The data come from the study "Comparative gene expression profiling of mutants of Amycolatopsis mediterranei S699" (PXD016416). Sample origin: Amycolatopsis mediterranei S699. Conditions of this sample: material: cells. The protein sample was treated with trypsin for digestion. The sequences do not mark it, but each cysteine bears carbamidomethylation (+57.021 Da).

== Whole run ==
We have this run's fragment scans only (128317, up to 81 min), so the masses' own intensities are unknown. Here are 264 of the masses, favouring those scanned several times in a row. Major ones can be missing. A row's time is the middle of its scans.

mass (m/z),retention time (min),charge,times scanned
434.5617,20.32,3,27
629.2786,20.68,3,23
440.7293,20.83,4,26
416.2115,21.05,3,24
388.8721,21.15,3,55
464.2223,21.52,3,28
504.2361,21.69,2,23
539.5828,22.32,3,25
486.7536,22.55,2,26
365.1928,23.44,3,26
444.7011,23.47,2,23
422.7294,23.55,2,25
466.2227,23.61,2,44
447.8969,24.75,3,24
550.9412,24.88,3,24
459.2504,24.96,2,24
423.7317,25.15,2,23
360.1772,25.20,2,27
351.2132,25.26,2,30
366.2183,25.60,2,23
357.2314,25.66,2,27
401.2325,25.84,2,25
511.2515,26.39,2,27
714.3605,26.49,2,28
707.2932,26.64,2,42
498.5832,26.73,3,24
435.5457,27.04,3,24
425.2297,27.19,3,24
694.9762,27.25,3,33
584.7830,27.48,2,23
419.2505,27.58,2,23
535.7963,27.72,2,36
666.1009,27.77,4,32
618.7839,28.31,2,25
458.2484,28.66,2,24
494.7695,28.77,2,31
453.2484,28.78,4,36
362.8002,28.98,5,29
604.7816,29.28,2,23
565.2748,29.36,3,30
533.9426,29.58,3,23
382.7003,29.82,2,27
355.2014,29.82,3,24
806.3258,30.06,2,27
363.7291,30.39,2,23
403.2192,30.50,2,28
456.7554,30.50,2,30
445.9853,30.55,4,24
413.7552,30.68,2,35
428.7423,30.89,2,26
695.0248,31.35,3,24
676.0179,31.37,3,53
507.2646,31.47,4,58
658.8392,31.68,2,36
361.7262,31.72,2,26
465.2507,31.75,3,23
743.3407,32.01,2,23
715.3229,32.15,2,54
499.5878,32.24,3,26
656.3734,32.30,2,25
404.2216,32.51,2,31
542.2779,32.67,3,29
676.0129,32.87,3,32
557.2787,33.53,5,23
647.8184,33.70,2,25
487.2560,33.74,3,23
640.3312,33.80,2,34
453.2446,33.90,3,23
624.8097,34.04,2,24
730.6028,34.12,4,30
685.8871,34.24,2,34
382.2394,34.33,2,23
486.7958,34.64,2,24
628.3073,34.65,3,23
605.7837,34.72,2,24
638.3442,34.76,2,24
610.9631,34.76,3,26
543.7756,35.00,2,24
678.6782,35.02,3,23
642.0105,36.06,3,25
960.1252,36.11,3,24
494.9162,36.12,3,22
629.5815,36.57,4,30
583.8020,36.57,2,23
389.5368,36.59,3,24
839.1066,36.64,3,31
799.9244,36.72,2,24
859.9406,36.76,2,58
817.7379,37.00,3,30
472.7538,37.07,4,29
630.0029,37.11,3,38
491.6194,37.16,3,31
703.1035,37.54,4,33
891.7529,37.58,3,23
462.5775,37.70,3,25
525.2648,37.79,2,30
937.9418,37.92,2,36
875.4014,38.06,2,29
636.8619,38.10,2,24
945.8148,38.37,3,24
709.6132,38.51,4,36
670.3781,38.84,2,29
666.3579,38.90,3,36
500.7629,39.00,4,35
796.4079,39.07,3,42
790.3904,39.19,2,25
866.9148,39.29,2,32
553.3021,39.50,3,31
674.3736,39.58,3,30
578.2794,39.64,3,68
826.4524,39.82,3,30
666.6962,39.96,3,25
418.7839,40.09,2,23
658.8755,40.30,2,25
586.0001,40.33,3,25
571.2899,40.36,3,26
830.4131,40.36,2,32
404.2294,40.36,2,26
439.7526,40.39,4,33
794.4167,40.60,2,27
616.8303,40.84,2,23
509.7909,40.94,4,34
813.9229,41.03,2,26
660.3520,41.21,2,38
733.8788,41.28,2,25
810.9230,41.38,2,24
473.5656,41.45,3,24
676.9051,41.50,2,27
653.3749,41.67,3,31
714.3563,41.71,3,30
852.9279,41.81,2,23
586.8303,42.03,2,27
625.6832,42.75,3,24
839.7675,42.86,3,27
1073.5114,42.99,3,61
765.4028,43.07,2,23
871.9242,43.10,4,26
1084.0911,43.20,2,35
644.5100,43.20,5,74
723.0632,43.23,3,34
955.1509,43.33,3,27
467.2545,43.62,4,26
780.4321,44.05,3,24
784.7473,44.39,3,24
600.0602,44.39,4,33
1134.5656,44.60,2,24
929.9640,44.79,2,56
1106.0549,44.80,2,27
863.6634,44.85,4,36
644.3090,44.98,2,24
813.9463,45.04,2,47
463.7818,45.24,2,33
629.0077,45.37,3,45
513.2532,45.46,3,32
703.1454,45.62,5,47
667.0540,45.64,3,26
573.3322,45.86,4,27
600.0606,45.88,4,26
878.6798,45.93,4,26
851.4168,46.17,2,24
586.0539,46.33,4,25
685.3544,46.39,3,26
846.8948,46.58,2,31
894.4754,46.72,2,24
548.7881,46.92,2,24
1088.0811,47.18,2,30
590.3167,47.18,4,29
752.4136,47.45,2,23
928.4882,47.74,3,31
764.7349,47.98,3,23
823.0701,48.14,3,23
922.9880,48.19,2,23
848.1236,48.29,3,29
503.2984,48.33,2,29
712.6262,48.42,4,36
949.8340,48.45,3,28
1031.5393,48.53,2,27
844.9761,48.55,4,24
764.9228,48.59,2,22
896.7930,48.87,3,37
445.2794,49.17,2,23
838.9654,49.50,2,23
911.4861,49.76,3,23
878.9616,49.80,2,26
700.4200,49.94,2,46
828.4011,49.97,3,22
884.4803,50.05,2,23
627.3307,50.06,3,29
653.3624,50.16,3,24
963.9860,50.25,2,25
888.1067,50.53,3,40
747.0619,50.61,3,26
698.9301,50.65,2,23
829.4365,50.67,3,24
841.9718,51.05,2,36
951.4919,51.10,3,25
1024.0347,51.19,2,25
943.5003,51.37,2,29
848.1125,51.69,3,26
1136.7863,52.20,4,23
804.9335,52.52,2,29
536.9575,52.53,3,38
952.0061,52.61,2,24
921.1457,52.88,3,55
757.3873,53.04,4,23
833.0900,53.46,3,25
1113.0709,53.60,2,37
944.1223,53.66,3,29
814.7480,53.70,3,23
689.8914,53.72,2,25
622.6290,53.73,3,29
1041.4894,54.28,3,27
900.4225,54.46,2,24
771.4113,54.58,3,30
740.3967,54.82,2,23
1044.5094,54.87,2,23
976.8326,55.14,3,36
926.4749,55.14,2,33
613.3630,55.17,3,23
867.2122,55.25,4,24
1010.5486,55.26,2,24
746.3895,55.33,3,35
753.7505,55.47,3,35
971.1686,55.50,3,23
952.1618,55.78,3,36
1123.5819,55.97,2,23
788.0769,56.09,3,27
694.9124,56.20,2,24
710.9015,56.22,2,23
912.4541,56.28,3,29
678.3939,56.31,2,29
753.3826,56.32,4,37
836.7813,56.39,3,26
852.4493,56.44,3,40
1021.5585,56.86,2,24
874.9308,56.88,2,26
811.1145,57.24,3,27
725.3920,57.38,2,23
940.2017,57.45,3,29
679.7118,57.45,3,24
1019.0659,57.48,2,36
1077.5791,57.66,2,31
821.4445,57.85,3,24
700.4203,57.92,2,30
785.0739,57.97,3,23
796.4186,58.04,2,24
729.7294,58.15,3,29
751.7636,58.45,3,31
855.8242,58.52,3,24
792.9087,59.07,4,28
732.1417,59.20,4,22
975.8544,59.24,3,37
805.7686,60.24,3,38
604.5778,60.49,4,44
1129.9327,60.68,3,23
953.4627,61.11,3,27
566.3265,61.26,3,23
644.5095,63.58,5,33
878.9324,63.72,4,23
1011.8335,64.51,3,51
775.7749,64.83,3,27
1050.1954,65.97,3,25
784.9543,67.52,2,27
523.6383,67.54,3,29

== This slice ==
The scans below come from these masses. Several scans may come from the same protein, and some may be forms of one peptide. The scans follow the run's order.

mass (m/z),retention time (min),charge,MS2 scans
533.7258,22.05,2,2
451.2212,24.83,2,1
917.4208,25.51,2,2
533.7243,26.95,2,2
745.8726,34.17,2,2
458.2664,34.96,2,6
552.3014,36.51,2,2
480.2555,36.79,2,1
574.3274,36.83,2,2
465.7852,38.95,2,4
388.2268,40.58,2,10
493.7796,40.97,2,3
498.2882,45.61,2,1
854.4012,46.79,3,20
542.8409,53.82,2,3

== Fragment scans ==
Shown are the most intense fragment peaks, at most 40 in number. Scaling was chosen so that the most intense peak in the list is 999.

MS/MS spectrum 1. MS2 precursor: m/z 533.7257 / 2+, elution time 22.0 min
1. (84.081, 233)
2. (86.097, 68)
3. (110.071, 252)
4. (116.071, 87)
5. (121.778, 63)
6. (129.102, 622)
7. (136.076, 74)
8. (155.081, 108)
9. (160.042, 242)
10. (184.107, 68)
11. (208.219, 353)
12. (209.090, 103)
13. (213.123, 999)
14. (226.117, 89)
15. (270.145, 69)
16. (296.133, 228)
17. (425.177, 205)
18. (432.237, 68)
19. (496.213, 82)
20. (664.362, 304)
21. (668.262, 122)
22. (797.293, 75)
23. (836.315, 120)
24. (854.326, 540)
Hits:
#1 SAHEAGDEGPP [confident]
Protein: Arginine repressor (argR, A0A9R0UBF4)
Fragment ions:
- y_1, 116.071
- y_2, 213.123
- y_3, 270.145
- b_3, 296.133
- b_4, 425.177
- b_5, 496.213
- b_7, 668.262
- b_9, 854.326
- b_9-H2O, 836.315
- internal GP, 155.081
- imm H, 110.071

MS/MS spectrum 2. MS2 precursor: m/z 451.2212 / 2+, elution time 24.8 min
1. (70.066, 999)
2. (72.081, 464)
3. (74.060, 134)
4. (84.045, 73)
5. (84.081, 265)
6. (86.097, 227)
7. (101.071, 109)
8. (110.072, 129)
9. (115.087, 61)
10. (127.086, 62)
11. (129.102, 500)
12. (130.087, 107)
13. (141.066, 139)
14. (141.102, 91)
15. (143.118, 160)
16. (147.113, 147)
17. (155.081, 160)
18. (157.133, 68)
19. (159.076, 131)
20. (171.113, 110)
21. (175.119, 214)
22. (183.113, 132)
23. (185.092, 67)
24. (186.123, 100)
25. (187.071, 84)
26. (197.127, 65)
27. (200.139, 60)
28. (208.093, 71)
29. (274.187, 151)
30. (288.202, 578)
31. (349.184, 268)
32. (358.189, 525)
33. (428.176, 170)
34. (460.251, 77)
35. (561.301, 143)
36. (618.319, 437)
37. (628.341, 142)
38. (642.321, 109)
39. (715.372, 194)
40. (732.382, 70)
Hits:
#1 ADPGTGDLR [confident]
Protein: TetR family transcriptional regulator (RAM_45840, A0A9R0P785)
Fragment ions:
- y_1, 175.119
- y_2, 288.202
- y_4, 460.251
- y_5, 561.301
- y_6, 618.319
- y_7, 715.372
- y_7 2+, 358.189
- b_2, 187.071
- y_7-H2O 2+, 349.184
- a_2, 159.076
- internal PG-CO, 127.086
- internal PG, 155.081
- internal PGTGD, 428.176
- imm P, 70.066
- imm T, 74.060
- imm L/I, 86.097

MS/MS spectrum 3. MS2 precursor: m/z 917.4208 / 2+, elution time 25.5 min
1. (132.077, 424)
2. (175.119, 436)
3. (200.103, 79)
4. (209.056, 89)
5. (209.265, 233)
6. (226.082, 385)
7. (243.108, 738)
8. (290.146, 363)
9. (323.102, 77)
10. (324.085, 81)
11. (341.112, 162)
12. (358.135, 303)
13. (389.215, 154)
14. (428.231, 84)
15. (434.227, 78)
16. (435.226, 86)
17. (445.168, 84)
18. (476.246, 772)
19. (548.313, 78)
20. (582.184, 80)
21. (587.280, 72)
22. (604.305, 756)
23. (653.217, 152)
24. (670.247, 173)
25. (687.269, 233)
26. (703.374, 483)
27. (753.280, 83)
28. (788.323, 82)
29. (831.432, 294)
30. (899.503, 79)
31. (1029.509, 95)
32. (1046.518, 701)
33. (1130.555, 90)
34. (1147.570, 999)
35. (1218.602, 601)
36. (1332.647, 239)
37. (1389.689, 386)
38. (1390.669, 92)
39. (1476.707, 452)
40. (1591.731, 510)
Hits:
#1 NQDSGNATQSQVQSVDR [confident]
Protein: Glycerol operon regulatory protein (RAM_41080, A0A9R0P5E7)
Fragment ions:
- y_1, 175.119
- y_2, 290.146
- y_3, 389.215
- y_4, 476.246
- y_5, 604.305
- y_6, 703.374
- y_7, 831.432
- y_9, 1046.518
- y_10, 1147.570
- y_11, 1218.602
- y_12, 1332.647
- y_14, 1476.707
- y_15, 1591.731
- b_2, 243.108
- b_3, 358.135
- b_4, 445.168
- b_7, 687.269
- b_8, 788.323
- y_5-NH3, 587.280
- b_2-NH3, 226.082
- b_3-NH3, 341.112
- b_7-NH3, 670.247

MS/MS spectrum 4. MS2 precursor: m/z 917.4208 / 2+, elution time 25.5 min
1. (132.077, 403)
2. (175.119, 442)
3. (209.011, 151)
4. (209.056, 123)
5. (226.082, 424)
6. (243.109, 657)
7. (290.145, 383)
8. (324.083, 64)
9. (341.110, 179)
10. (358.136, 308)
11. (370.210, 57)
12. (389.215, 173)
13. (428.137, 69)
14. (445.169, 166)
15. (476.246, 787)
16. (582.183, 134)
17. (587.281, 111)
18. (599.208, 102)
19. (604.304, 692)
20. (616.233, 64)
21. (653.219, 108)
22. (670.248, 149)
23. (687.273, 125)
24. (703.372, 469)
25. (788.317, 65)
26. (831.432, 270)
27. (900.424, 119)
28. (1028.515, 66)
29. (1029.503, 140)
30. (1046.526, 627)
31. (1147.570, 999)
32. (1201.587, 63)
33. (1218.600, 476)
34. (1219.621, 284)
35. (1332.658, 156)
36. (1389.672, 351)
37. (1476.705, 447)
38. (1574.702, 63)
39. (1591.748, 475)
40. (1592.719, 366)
The same precursor as scan 3 and at about the same time. Shared peaks include that scan's y_5, y_6, y_7, y_9, y_10, y_11, y_12 and y_14.
Hits:
#1 NQDSGNATQSQVQSVDR [confident]
Protein: Glycerol operon regulatory protein (RAM_41080, A0A9R0P5E7)
Fragment ions:
- y_1, 175.119
- y_2, 290.145
- y_3, 389.215
- y_4, 476.246
- y_5, 604.304
- y_6, 703.372
- y_7, 831.432
- y_9, 1046.526
- y_10, 1147.570
- y_11, 1218.600
- y_12, 1332.658
- y_13, 1389.672
- y_14, 1476.705
- b_2, 243.109
- b_3, 358.136
- b_4, 445.169
- b_6, 616.233
- b_7, 687.273
- b_8, 788.317
- y_5-NH3, 587.281
- y_9-H2O, 1028.515
- y_9-NH3, 1029.503
- y_11-NH3, 1201.587
- y_15-NH3, 1574.702
- b_2-NH3, 226.082
- b_3-NH3, 341.110
- b_4-NH3, 428.137
- b_6-NH3, 599.208
- b_7-NH3, 670.248

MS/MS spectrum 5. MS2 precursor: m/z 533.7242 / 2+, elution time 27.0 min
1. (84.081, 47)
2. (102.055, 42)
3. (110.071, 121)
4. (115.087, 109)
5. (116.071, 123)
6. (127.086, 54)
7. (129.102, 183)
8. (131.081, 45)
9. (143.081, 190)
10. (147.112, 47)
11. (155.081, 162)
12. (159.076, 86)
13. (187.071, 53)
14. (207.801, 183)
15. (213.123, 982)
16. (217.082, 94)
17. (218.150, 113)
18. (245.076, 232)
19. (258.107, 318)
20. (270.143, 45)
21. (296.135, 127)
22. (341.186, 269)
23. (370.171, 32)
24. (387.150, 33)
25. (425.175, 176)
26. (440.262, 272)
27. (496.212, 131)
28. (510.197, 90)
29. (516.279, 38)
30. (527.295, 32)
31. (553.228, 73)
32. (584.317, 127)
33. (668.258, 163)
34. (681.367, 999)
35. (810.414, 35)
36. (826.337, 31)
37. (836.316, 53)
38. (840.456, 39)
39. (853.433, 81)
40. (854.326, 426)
The same precursor as scan 1, but 5 min later. Recurring here: scan 1's b_3, b_4, b_5, b_7, b_9, y_1, y_2 and y_3.
Hits:
#1 SAHEAGDEGPP [confident]
Protein: Arginine repressor (argR, A0A9R0UBF4)
Fragment ions:
- y_1, 116.071
- y_2, 213.123
- y_3, 270.143
- b_2, 159.076
- b_3, 296.135
- b_4, 425.175
- b_5, 496.212
- b_6, 553.228
- b_7, 668.258
- b_9, 854.326
- b_9-H2O, 836.316
- a_2, 131.081
- imm E, 102.055
- imm H, 110.071
Likely also present: AADEPGSPPAR, 2+, precursor 534.26. Ions: b_2 143.081, b_3 258.107, b_4 387.150, y_4 440.262, y_5 527.295, y_6 584.317, y_7 681.367

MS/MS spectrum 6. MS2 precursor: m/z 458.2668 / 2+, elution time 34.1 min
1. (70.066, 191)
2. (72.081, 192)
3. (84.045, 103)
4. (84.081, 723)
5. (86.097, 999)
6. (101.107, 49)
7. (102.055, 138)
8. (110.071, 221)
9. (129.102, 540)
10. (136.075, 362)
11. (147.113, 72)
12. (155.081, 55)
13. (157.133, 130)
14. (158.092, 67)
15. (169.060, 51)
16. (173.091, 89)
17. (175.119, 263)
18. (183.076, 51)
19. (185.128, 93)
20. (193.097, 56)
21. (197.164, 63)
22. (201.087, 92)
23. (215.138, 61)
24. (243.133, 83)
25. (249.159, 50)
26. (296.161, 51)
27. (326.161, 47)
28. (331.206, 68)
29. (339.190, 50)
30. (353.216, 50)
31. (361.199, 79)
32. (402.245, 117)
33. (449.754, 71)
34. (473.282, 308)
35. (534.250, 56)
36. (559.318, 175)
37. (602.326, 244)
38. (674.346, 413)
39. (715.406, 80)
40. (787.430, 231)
Hits:
#1 KLDAIAER [confident]
Protein: Ribosomal protein L7/L12 C-terminal domain-containing protein (RAM_26080, A0A9R0UAF5)
Fragment ions:
- y_1, 175.119
- y_5, 559.318
- y_6, 674.346
- y_7, 787.430
- y_1-NH3, 158.092
- a_1, 101.107
- parent-NH3 2+, 449.754
- imm E-H2O, 84.045
- imm K-NH3, 84.081
- imm L/I, 86.097
- imm E, 102.055
Likely also present: EALEAAGVR, 2+, precursor 458.25. Ions: b_2 201.087, y_3 331.206, y_4 402.245, y_5 473.282, y_6 602.326, y_7 715.406

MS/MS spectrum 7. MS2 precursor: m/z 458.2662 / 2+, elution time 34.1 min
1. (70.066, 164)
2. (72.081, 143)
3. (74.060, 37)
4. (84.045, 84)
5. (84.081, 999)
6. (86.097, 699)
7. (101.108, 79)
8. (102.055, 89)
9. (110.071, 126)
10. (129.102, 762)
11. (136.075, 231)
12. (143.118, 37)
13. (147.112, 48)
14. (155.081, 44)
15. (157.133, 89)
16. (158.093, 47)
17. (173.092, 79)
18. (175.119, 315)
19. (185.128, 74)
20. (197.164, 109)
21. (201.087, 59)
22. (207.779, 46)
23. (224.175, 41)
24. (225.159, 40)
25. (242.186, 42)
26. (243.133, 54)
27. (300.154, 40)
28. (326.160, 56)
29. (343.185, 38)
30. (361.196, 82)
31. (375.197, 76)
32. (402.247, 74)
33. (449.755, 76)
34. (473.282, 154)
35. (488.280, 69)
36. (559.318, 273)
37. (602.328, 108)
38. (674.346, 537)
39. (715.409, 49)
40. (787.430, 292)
The same precursor as scan 6 and at about the same time. The peaks in common include scan 6's y_1, y_5, y_6 and y_7.
Hits:
#1 KLDAIAER [confident]
Protein: Ribosomal protein L7/L12 C-terminal domain-containing protein (RAM_26080, A0A9R0UAF5)
Fragment ions:
- y_1, 175.119
- y_3, 375.197
- y_4, 488.280
- y_5, 559.318
- y_6, 674.346
- y_7, 787.430
- b_2, 242.186
- y_1-NH3, 158.093
- b_2-H2O, 224.175
- b_2-NH3, 225.159
- a_1, 101.108
- parent-NH3 2+, 449.755
- internal AI-CO, 157.133
- internal AI, 185.128
- internal LDA, 300.154
- imm E-H2O, 84.045
- imm K-NH3, 84.081
- imm L/I, 86.097
- imm E, 102.055
Likely also present: EALEAAGVR, 2+, precursor 458.25. Ions: b_2 201.087, y_4 402.247, y_5 473.282, y_6 602.328, y_7 715.409

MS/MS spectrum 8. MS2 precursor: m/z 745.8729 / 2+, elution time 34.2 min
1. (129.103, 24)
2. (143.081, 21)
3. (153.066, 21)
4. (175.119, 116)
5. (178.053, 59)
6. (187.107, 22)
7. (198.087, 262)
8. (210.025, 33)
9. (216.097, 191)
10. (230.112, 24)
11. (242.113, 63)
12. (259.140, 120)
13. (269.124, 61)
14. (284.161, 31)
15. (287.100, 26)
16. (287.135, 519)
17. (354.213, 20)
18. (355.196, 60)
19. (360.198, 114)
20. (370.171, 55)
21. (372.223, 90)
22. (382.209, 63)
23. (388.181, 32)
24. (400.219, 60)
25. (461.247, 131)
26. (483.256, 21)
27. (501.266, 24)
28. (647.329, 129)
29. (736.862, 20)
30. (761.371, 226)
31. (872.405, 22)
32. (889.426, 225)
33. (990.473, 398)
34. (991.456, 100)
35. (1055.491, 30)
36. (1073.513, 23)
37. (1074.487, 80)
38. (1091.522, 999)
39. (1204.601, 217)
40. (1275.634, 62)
Hits:
#1 GSAAITTQNWTGQR [confident]
Protein: Glycerol operon regulatory protein (RAM_41080, A0A9R0P5E7)
Fragment ions:
- y_1, 175.119
- y_3, 360.198
- y_4, 461.247
- y_5, 647.329
- y_6, 761.371
- y_7, 889.426
- y_8, 990.473
- y_9, 1091.522
- y_10, 1204.601
- y_11, 1275.634
- b_3, 216.097
- b_4, 287.135
- b_5, 400.219
- b_6, 501.266
- y_7-NH3, 872.405
- y_9-H2O, 1073.513
- y_9-NH3, 1074.487
- b_3-H2O, 198.087
- b_4-H2O, 269.124
- b_5-H2O, 382.209
- b_6-H2O, 483.256
- a_4, 259.140
- a_5, 372.223
- parent-H2O 2+, 736.862
- internal AA, 143.081
- internal TQ, 230.112

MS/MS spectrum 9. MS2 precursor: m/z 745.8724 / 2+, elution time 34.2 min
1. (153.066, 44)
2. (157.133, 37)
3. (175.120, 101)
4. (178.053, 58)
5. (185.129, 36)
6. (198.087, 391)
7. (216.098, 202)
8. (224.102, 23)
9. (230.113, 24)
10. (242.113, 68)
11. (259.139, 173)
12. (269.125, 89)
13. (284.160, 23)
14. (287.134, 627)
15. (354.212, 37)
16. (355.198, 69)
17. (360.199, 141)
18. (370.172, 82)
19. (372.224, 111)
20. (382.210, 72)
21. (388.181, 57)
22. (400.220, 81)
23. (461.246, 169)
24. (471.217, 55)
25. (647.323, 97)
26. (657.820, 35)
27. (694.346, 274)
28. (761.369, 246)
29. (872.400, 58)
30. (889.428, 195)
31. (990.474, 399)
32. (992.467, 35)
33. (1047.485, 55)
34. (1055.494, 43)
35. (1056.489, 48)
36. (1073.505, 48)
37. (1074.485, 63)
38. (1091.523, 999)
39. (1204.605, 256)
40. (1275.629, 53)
Same precursor as scan 8 and at about the same time. Shared peaks include scan 8's y_3, y_4, y_5, y_6, y_7, y_8, y_9 and y_10.
Hits:
#1 GSAAITTQNWTGQR [confident]
Protein: Glycerol operon regulatory protein (RAM_41080, A0A9R0P5E7)
Fragment ions:
- y_1, 175.120
- y_3, 360.199
- y_4, 461.246
- y_5, 647.323
- y_6, 761.369
- y_7, 889.428
- y_8, 990.474
- y_9, 1091.523
- y_10, 1204.605
- b_3, 216.098
- b_4, 287.134
- b_5, 400.220
- y_7-NH3, 872.400
- y_9-H2O, 1073.505
- b_3-H2O, 198.087
- b_4-H2O, 269.125
- b_5-H2O, 382.210
- a_4, 259.139
- a_5, 372.224
- internal AI-CO, 157.133
- internal AI, 185.129
- internal TQ, 230.113

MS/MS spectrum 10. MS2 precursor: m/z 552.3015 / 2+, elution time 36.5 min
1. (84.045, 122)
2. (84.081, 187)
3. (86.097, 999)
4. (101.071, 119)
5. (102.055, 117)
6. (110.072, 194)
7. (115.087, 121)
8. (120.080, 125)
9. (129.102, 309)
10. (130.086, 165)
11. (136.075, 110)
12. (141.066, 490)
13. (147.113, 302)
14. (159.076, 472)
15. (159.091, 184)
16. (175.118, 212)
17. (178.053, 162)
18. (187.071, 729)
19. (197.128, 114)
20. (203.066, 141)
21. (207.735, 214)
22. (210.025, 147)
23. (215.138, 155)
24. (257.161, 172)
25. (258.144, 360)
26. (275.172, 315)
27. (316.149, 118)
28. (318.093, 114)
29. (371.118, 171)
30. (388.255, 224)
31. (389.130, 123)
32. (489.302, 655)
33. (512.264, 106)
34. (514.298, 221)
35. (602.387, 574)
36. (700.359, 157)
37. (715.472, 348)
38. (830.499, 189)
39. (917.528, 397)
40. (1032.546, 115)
Hits:
#1 ADSDLLTIQK [confident]
Protein: Ribosomal RNA large subunit methyltransferase K/L-like methyltransferase domain-containing protein (RAM_32455, A0A9R0UBE8)
Fragment ions:
- y_1, 147.113
- y_2, 275.172
- y_3, 388.255
- y_4, 489.302
- y_5, 602.387
- y_6, 715.472
- y_7, 830.499
- y_8, 917.528
- b_2, 187.071
- b_4, 389.130
- y_1-H2O, 129.102
- y_1-NH3, 130.086
- y_2-H2O, 257.161
- y_2-NH3, 258.144
- b_4-H2O, 371.118
- a_2, 159.076
- internal LT-H2O, 197.128
- internal DS, 203.066
- internal LT, 215.138
- internal SDL, 316.149
- internal DSD, 318.093
- imm Q-NH3, 84.045
- imm K-NH3, 84.081
- imm L/I, 86.097
- imm Q, 101.071

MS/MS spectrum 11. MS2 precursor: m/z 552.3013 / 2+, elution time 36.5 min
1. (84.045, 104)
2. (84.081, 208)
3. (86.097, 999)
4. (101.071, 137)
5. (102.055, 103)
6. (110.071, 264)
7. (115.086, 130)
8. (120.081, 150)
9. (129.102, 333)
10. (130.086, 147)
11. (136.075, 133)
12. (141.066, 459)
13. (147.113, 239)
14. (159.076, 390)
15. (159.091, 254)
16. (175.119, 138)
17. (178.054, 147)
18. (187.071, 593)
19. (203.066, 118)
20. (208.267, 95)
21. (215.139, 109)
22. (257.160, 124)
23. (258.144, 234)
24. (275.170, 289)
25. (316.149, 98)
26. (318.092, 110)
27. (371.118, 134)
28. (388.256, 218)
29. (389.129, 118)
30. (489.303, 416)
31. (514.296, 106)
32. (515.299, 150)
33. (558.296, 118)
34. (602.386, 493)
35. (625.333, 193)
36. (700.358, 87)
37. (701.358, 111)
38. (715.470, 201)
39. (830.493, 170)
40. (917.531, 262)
The same precursor as scan 10 and at about the same time. Recurring here: that scan's y_1, y_2, y_3, y_4, y_5, y_6, y_7 and y_8.
Hits:
#1 ADSDLLTIQK [confident]
Protein: Ribosomal RNA large subunit methyltransferase K/L-like methyltransferase domain-containing protein (RAM_32455, A0A9R0UBE8)
Fragment ions:
- y_1, 147.113
- y_2, 275.170
- y_3, 388.256
- y_4, 489.303
- y_5, 602.386
- y_6, 715.470
- y_7, 830.493
- y_8, 917.531
- b_2, 187.071
- b_4, 389.129
- y_1-H2O, 129.102
- y_1-NH3, 130.086
- y_2-H2O, 257.160
- y_2-NH3, 258.144
- b_4-H2O, 371.118
- a_2, 159.076
- internal DS, 203.066
- internal LT, 215.139
- internal SDL, 316.149
- internal DSD, 318.092
- imm Q-NH3, 84.045
- imm K-NH3, 84.081
- imm L/I, 86.097
- imm Q, 101.071

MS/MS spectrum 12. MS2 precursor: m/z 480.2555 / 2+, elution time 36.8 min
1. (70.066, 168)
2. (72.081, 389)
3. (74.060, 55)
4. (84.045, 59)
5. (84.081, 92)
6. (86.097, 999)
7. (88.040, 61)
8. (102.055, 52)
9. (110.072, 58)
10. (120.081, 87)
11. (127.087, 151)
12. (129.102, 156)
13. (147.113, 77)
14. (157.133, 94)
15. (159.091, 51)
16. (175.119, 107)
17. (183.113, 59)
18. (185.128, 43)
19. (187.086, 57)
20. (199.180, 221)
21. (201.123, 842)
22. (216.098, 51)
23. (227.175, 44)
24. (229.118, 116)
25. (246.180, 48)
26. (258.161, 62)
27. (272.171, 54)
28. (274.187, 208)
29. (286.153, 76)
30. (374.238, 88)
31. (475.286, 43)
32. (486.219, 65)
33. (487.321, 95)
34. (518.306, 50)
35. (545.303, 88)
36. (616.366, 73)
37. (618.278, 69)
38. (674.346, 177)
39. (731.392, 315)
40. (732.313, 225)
Hits:
#1 DLDELGAVK [fairly confident]
Protein: Arginine repressor (argR, A0A9R0UBF4)
Fragment ions:
- y_1, 147.113
- y_2, 246.180
- y_4, 374.238
- y_5, 487.321
- y_6, 616.366
- y_7, 731.392
- b_2, 229.118
- y_1-H2O, 129.102
- a_1, 88.040
- a_2, 201.123
- imm V, 72.081
- imm E-H2O, 84.045
- imm K-NH3, 84.081
- imm L/I, 86.097
- imm E, 102.055

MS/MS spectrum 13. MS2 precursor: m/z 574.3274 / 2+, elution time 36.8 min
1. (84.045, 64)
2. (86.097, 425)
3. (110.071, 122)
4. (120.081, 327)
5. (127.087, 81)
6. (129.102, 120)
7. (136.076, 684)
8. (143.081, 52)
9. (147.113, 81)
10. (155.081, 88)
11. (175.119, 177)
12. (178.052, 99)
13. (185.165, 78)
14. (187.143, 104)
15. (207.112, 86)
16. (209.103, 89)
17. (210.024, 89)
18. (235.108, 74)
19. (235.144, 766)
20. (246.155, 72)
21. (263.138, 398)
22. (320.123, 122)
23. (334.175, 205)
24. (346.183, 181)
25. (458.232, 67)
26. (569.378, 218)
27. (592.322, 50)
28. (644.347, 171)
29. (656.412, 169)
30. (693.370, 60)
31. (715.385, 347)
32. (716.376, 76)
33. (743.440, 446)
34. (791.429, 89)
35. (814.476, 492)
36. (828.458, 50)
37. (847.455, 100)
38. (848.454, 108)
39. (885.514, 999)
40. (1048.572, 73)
Hits:
#1 VYAASSPALLR [confident]
Protein: Ribosomal RNA large subunit methyltransferase K/L-like methyltransferase domain-containing protein (RAM_32455, A0A9R0UBE8)
Fragment ions:
- y_1, 175.119
- y_5, 569.378
- y_6, 656.412
- y_7, 743.440
- y_8, 814.476
- y_9, 885.514
- y_10, 1048.572
- b_2, 263.138
- b_3, 334.175
- a_2, 235.144
- internal AA, 143.081
- internal YA-CO, 207.112
- internal YA, 235.108
- imm L/I, 86.097
- imm Y, 136.076

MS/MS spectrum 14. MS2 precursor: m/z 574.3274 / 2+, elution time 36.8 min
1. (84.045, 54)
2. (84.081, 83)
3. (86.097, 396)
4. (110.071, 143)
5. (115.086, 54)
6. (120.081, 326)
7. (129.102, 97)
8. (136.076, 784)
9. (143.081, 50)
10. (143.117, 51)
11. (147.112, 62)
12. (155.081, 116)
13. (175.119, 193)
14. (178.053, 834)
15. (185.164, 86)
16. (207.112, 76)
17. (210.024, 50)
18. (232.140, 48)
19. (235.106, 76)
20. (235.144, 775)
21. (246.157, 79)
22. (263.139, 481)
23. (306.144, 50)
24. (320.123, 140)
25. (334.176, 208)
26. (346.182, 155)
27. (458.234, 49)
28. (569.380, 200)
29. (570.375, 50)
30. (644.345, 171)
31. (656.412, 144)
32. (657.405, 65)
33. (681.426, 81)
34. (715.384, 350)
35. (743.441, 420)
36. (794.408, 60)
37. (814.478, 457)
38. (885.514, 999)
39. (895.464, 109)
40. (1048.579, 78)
The same precursor as scan 13 and at about the same time. The peaks in common include scan 13's b_3, y_1, y_5, y_6, y_7, y_8, y_9 and y_10.
Hits:
#1 VYAASSPALLR [confident]
Protein: Ribosomal RNA large subunit methyltransferase K/L-like methyltransferase domain-containing protein (RAM_32455, A0A9R0UBE8)
Fragment ions:
- y_1, 175.119
- y_5, 569.380
- y_6, 656.412
- y_7, 743.441
- y_8, 814.478
- y_9, 885.514
- y_10, 1048.579
- b_2, 263.139
- b_3, 334.176
- a_2, 235.144
- internal AA-CO, 115.086
- internal AA, 143.081
- internal YA-CO, 207.112
- internal YA, 235.106
- internal YAA, 306.144
- imm L/I, 86.097
- imm Y, 136.076

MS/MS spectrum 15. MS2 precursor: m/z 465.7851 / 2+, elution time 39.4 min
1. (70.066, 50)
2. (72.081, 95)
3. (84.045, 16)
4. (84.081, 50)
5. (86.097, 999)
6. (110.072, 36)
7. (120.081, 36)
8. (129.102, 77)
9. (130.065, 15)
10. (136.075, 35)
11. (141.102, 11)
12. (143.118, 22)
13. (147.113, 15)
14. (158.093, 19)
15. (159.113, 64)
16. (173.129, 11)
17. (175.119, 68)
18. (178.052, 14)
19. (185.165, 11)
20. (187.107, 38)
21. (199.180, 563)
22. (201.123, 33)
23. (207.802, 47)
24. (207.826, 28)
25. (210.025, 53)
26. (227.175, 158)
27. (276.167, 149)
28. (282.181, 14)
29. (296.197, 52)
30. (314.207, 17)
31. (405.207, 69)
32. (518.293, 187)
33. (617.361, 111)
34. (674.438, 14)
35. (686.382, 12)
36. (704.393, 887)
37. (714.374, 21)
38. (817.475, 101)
Hits:
#1 LLSVLETR [confident]
Protein: Glycerol operon regulatory protein (RAM_41080, A0A9R0P5E7)
Fragment ions:
- y_1, 175.119
- y_2, 276.167
- y_3, 405.207
- y_4, 518.293
- y_5, 617.361
- y_6, 704.393
- y_7, 817.475
- b_2, 227.175
- b_3, 314.207
- y_1-NH3, 158.093
- y_6-H2O, 686.382
- b_3-H2O, 296.197
- a_2, 199.180
- internal SV-CO, 159.113
- internal LS-CO, 173.129
- internal SV, 187.107
- internal LS, 201.123
- imm V, 72.081
- imm E-H2O, 84.045
- imm L/I, 86.097

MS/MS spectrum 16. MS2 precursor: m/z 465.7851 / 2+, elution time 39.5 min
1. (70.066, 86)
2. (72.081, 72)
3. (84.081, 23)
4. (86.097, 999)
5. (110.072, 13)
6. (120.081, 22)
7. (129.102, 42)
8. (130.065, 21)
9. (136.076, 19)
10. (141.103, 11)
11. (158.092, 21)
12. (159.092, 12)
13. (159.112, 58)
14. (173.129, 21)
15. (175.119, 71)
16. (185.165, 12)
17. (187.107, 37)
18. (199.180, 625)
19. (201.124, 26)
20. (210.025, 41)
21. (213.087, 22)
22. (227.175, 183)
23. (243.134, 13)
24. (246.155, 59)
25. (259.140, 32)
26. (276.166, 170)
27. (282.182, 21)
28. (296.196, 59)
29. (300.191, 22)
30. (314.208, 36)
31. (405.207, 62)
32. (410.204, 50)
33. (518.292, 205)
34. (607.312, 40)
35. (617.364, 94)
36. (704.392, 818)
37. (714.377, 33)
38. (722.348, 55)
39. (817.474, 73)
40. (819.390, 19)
Same precursor as scan 15 and at about the same time. Recurring here: that scan's b_3, y_1, y_2, y_3, y_4, y_5, y_6 and y_7.
Hits:
#1 LLSVLETR [confident]
Protein: Glycerol operon regulatory protein (RAM_41080, A0A9R0P5E7)
Fragment ions:
- y_1, 175.119
- y_2, 276.166
- y_3, 405.207
- y_4, 518.292
- y_5, 617.364
- y_6, 704.392
- y_7, 817.474
- b_2, 227.175
- b_3, 314.208
- y_1-NH3, 158.092
- y_2-NH3, 259.140
- b_3-H2O, 296.196
- a_2, 199.180
- internal SV-CO, 159.112
- internal LS-CO, 173.129
- internal SV, 187.107
- internal LS, 201.124
- internal LE, 243.134
- internal LSV-H2O, 282.182
- internal LSV, 300.191
- imm V, 72.081
- imm L/I, 86.097

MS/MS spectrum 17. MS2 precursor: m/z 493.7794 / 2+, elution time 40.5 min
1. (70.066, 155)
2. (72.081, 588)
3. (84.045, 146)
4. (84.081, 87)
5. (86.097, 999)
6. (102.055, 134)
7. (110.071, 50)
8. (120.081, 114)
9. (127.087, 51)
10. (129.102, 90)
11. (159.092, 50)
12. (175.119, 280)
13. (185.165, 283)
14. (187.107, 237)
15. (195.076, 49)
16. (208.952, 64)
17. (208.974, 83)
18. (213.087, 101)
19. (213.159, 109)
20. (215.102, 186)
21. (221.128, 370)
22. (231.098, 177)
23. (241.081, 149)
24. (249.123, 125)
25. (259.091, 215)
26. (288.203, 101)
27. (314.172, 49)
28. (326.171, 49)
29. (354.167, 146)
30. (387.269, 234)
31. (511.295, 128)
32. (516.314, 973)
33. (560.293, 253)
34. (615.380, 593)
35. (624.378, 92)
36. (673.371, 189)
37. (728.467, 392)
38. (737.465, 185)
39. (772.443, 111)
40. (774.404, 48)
Hits:
#1 EELVEVLR [confident]
Protein: Ribosomal RNA large subunit methyltransferase K/L-like methyltransferase domain-containing protein (RAM_32455, A0A9R0UBE8)
Fragment ions:
- y_1, 175.119
- y_2, 288.203
- y_3, 387.269
- y_4, 516.314
- y_5, 615.380
- y_6, 728.467
- b_2, 259.091
- b_2-H2O, 241.081
- b_3-H2O, 354.167
- a_1, 102.055
- a_2, 231.098
- internal LV-CO, 185.165
- internal LV, 213.159
- imm V, 72.081
- imm E-H2O, 84.045
- imm L/I, 86.097

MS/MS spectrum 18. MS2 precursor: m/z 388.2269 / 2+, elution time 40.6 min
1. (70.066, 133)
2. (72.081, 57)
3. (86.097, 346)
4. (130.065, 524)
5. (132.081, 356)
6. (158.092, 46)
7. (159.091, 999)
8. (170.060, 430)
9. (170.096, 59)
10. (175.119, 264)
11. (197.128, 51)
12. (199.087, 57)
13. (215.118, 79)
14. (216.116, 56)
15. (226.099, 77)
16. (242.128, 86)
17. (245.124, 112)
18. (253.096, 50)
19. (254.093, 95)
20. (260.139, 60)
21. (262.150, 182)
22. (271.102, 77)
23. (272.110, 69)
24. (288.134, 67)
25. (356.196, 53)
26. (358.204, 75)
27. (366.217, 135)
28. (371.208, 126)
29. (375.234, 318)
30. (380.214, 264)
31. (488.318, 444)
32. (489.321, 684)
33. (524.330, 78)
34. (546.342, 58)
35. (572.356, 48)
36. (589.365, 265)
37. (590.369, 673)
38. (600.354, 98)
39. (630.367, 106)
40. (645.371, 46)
Hits: none found

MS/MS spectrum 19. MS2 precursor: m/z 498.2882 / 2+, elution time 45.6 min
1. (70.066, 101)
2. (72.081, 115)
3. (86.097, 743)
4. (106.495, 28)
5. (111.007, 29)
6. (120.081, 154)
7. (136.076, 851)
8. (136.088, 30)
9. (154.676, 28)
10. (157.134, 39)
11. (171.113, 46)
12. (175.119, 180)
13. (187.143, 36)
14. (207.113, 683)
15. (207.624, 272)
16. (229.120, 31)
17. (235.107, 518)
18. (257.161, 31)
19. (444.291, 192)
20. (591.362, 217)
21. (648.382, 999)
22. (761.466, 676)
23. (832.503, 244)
Hits:
#1 YAIGFGIVR [confident]
Protein: Glycerol operon regulatory protein (RAM_41080, A0A9R0P5E7)
Fragment ions:
- y_1, 175.119
- y_4, 444.291
- y_5, 591.362
- y_6, 648.382
- y_7, 761.466
- y_8, 832.503
- b_2, 235.107
- y_2-NH3, 257.161
- a_2, 207.113
- internal IG, 171.113
- imm V, 72.081
- imm L/I, 86.097
- imm F, 120.081
- imm Y, 136.076

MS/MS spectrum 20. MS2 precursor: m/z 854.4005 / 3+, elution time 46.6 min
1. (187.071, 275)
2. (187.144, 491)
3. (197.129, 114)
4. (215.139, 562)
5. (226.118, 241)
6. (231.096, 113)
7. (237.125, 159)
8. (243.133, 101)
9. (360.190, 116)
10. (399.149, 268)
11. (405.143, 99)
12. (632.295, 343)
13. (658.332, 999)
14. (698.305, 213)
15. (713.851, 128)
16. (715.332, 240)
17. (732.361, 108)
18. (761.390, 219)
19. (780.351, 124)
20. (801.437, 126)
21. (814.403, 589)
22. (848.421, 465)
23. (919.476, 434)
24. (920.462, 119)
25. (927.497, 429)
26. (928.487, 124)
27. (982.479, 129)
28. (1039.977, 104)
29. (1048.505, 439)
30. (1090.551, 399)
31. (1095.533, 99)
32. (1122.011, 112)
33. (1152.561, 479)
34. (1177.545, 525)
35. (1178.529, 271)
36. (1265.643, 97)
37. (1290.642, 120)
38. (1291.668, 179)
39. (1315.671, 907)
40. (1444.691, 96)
Hits: no peptide assigned

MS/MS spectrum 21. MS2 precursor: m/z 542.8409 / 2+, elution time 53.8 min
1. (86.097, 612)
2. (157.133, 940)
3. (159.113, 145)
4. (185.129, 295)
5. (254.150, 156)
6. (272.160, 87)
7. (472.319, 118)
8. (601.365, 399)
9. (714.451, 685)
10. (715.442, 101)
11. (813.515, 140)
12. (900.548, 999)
Hits:
#1 AISVLELLAR [confident]
Protein: Glycerol operon regulatory protein (RAM_41080, A0A9R0P5E7)
Fragment ions:
- y_4, 472.319
- y_5, 601.365
- y_6, 714.451
- y_7, 813.515
- y_8, 900.548
- b_2, 185.129
- b_3, 272.160
- b_3-H2O, 254.150
- a_2, 157.133
- imm L/I, 86.097

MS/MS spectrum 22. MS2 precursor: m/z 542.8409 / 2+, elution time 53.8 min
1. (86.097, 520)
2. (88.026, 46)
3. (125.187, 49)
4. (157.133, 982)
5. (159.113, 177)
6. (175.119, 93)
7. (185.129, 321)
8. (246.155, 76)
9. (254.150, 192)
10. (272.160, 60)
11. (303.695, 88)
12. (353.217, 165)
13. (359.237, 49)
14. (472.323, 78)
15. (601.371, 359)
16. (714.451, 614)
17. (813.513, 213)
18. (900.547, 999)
Same precursor as scan 21 and at about the same time. Shared peaks include scan 21's b_2, b_3, y_4, y_5, y_6, y_7 and y_8.
Hits:
#1 AISVLELLAR [confident]
Protein: Glycerol operon regulatory protein (RAM_41080, A0A9R0P5E7)
Fragment ions:
- y_1, 175.119
- y_2, 246.155
- y_3, 359.237
- y_4, 472.323
- y_5, 601.371
- y_6, 714.451
- y_7, 813.513
- y_8, 900.547
- b_2, 185.129
- b_3, 272.160
- b_3-H2O, 254.150
- b_4-H2O, 353.217
- a_2, 157.133
- imm L/I, 86.097

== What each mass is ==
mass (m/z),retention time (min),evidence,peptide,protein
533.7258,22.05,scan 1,SAHEAGDEGPP,argR
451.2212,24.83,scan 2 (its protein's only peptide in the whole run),ADPGTGDLR,TetR family transcriptional regulator (A0A9R0P785) (rests on one peptide)
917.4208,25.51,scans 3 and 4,NQDSGNATQSQVQSVDR,Glycerol operon regulatory protein (A0A9R0P5E7)
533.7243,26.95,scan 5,SAHEAGDEGPP,argR
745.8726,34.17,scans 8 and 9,GSAAITTQNWTGQR,Glycerol operon regulatory protein (A0A9R0P5E7)
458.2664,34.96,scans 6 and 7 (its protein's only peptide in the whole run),KLDAIAER,Ribosomal protein L7/L12 C-terminal domain-containing protein (A0A9R0UAF5) (rests on one peptide)
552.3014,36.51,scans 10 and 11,ADSDLLTIQK,Ribosomal RNA large subunit methyltransferase K/L-like methyltransferase domain-containing protein (A0A9R0UBE8)
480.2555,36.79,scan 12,DLDELGAVK,argR
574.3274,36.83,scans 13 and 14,VYAASSPALLR,Ribosomal RNA large subunit methyltransferase K/L-like methyltransferase domain-containing protein (A0A9R0UBE8)
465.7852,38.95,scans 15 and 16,LLSVLETR,Glycerol operon regulatory protein (A0A9R0P5E7)
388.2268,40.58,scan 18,unknown,-
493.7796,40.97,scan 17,EELVEVLR,Ribosomal RNA large subunit methyltransferase K/L-like methyltransferase domain-containing protein (A0A9R0UBE8)
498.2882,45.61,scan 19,YAIGFGIVR,Glycerol operon regulatory protein (A0A9R0P5E7)
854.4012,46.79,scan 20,unknown,-
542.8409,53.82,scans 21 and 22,AISVLELLAR,Glycerol operon regulatory protein (A0A9R0P5E7)

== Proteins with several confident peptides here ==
- Scans 1, 5 and 12: 2 peptides of Arginine repressor (argR, A0A9R0UBF4). These scans cover residues 46-54 and 160-170 of its 170 residues.
- Scans 3, 4, 8, 9, 15, 16, 19, 21 and 22: 5 peptides of Glycerol operon regulatory protein (RAM_41080, A0A9R0P5E7). These scans cover residues 3-29, 52-59, 71-79 and 127-140 of its 261 residues.
- Scans 10, 11, 13, 14 and 17: 3 peptides of Ribosomal RNA large subunit methyltransferase K/L-like methyltransferase domain-containing protein (RAM_32455, A0A9R0UBE8). These scans cover residues 10-20, 92-101 and 296-303 of its 338 residues.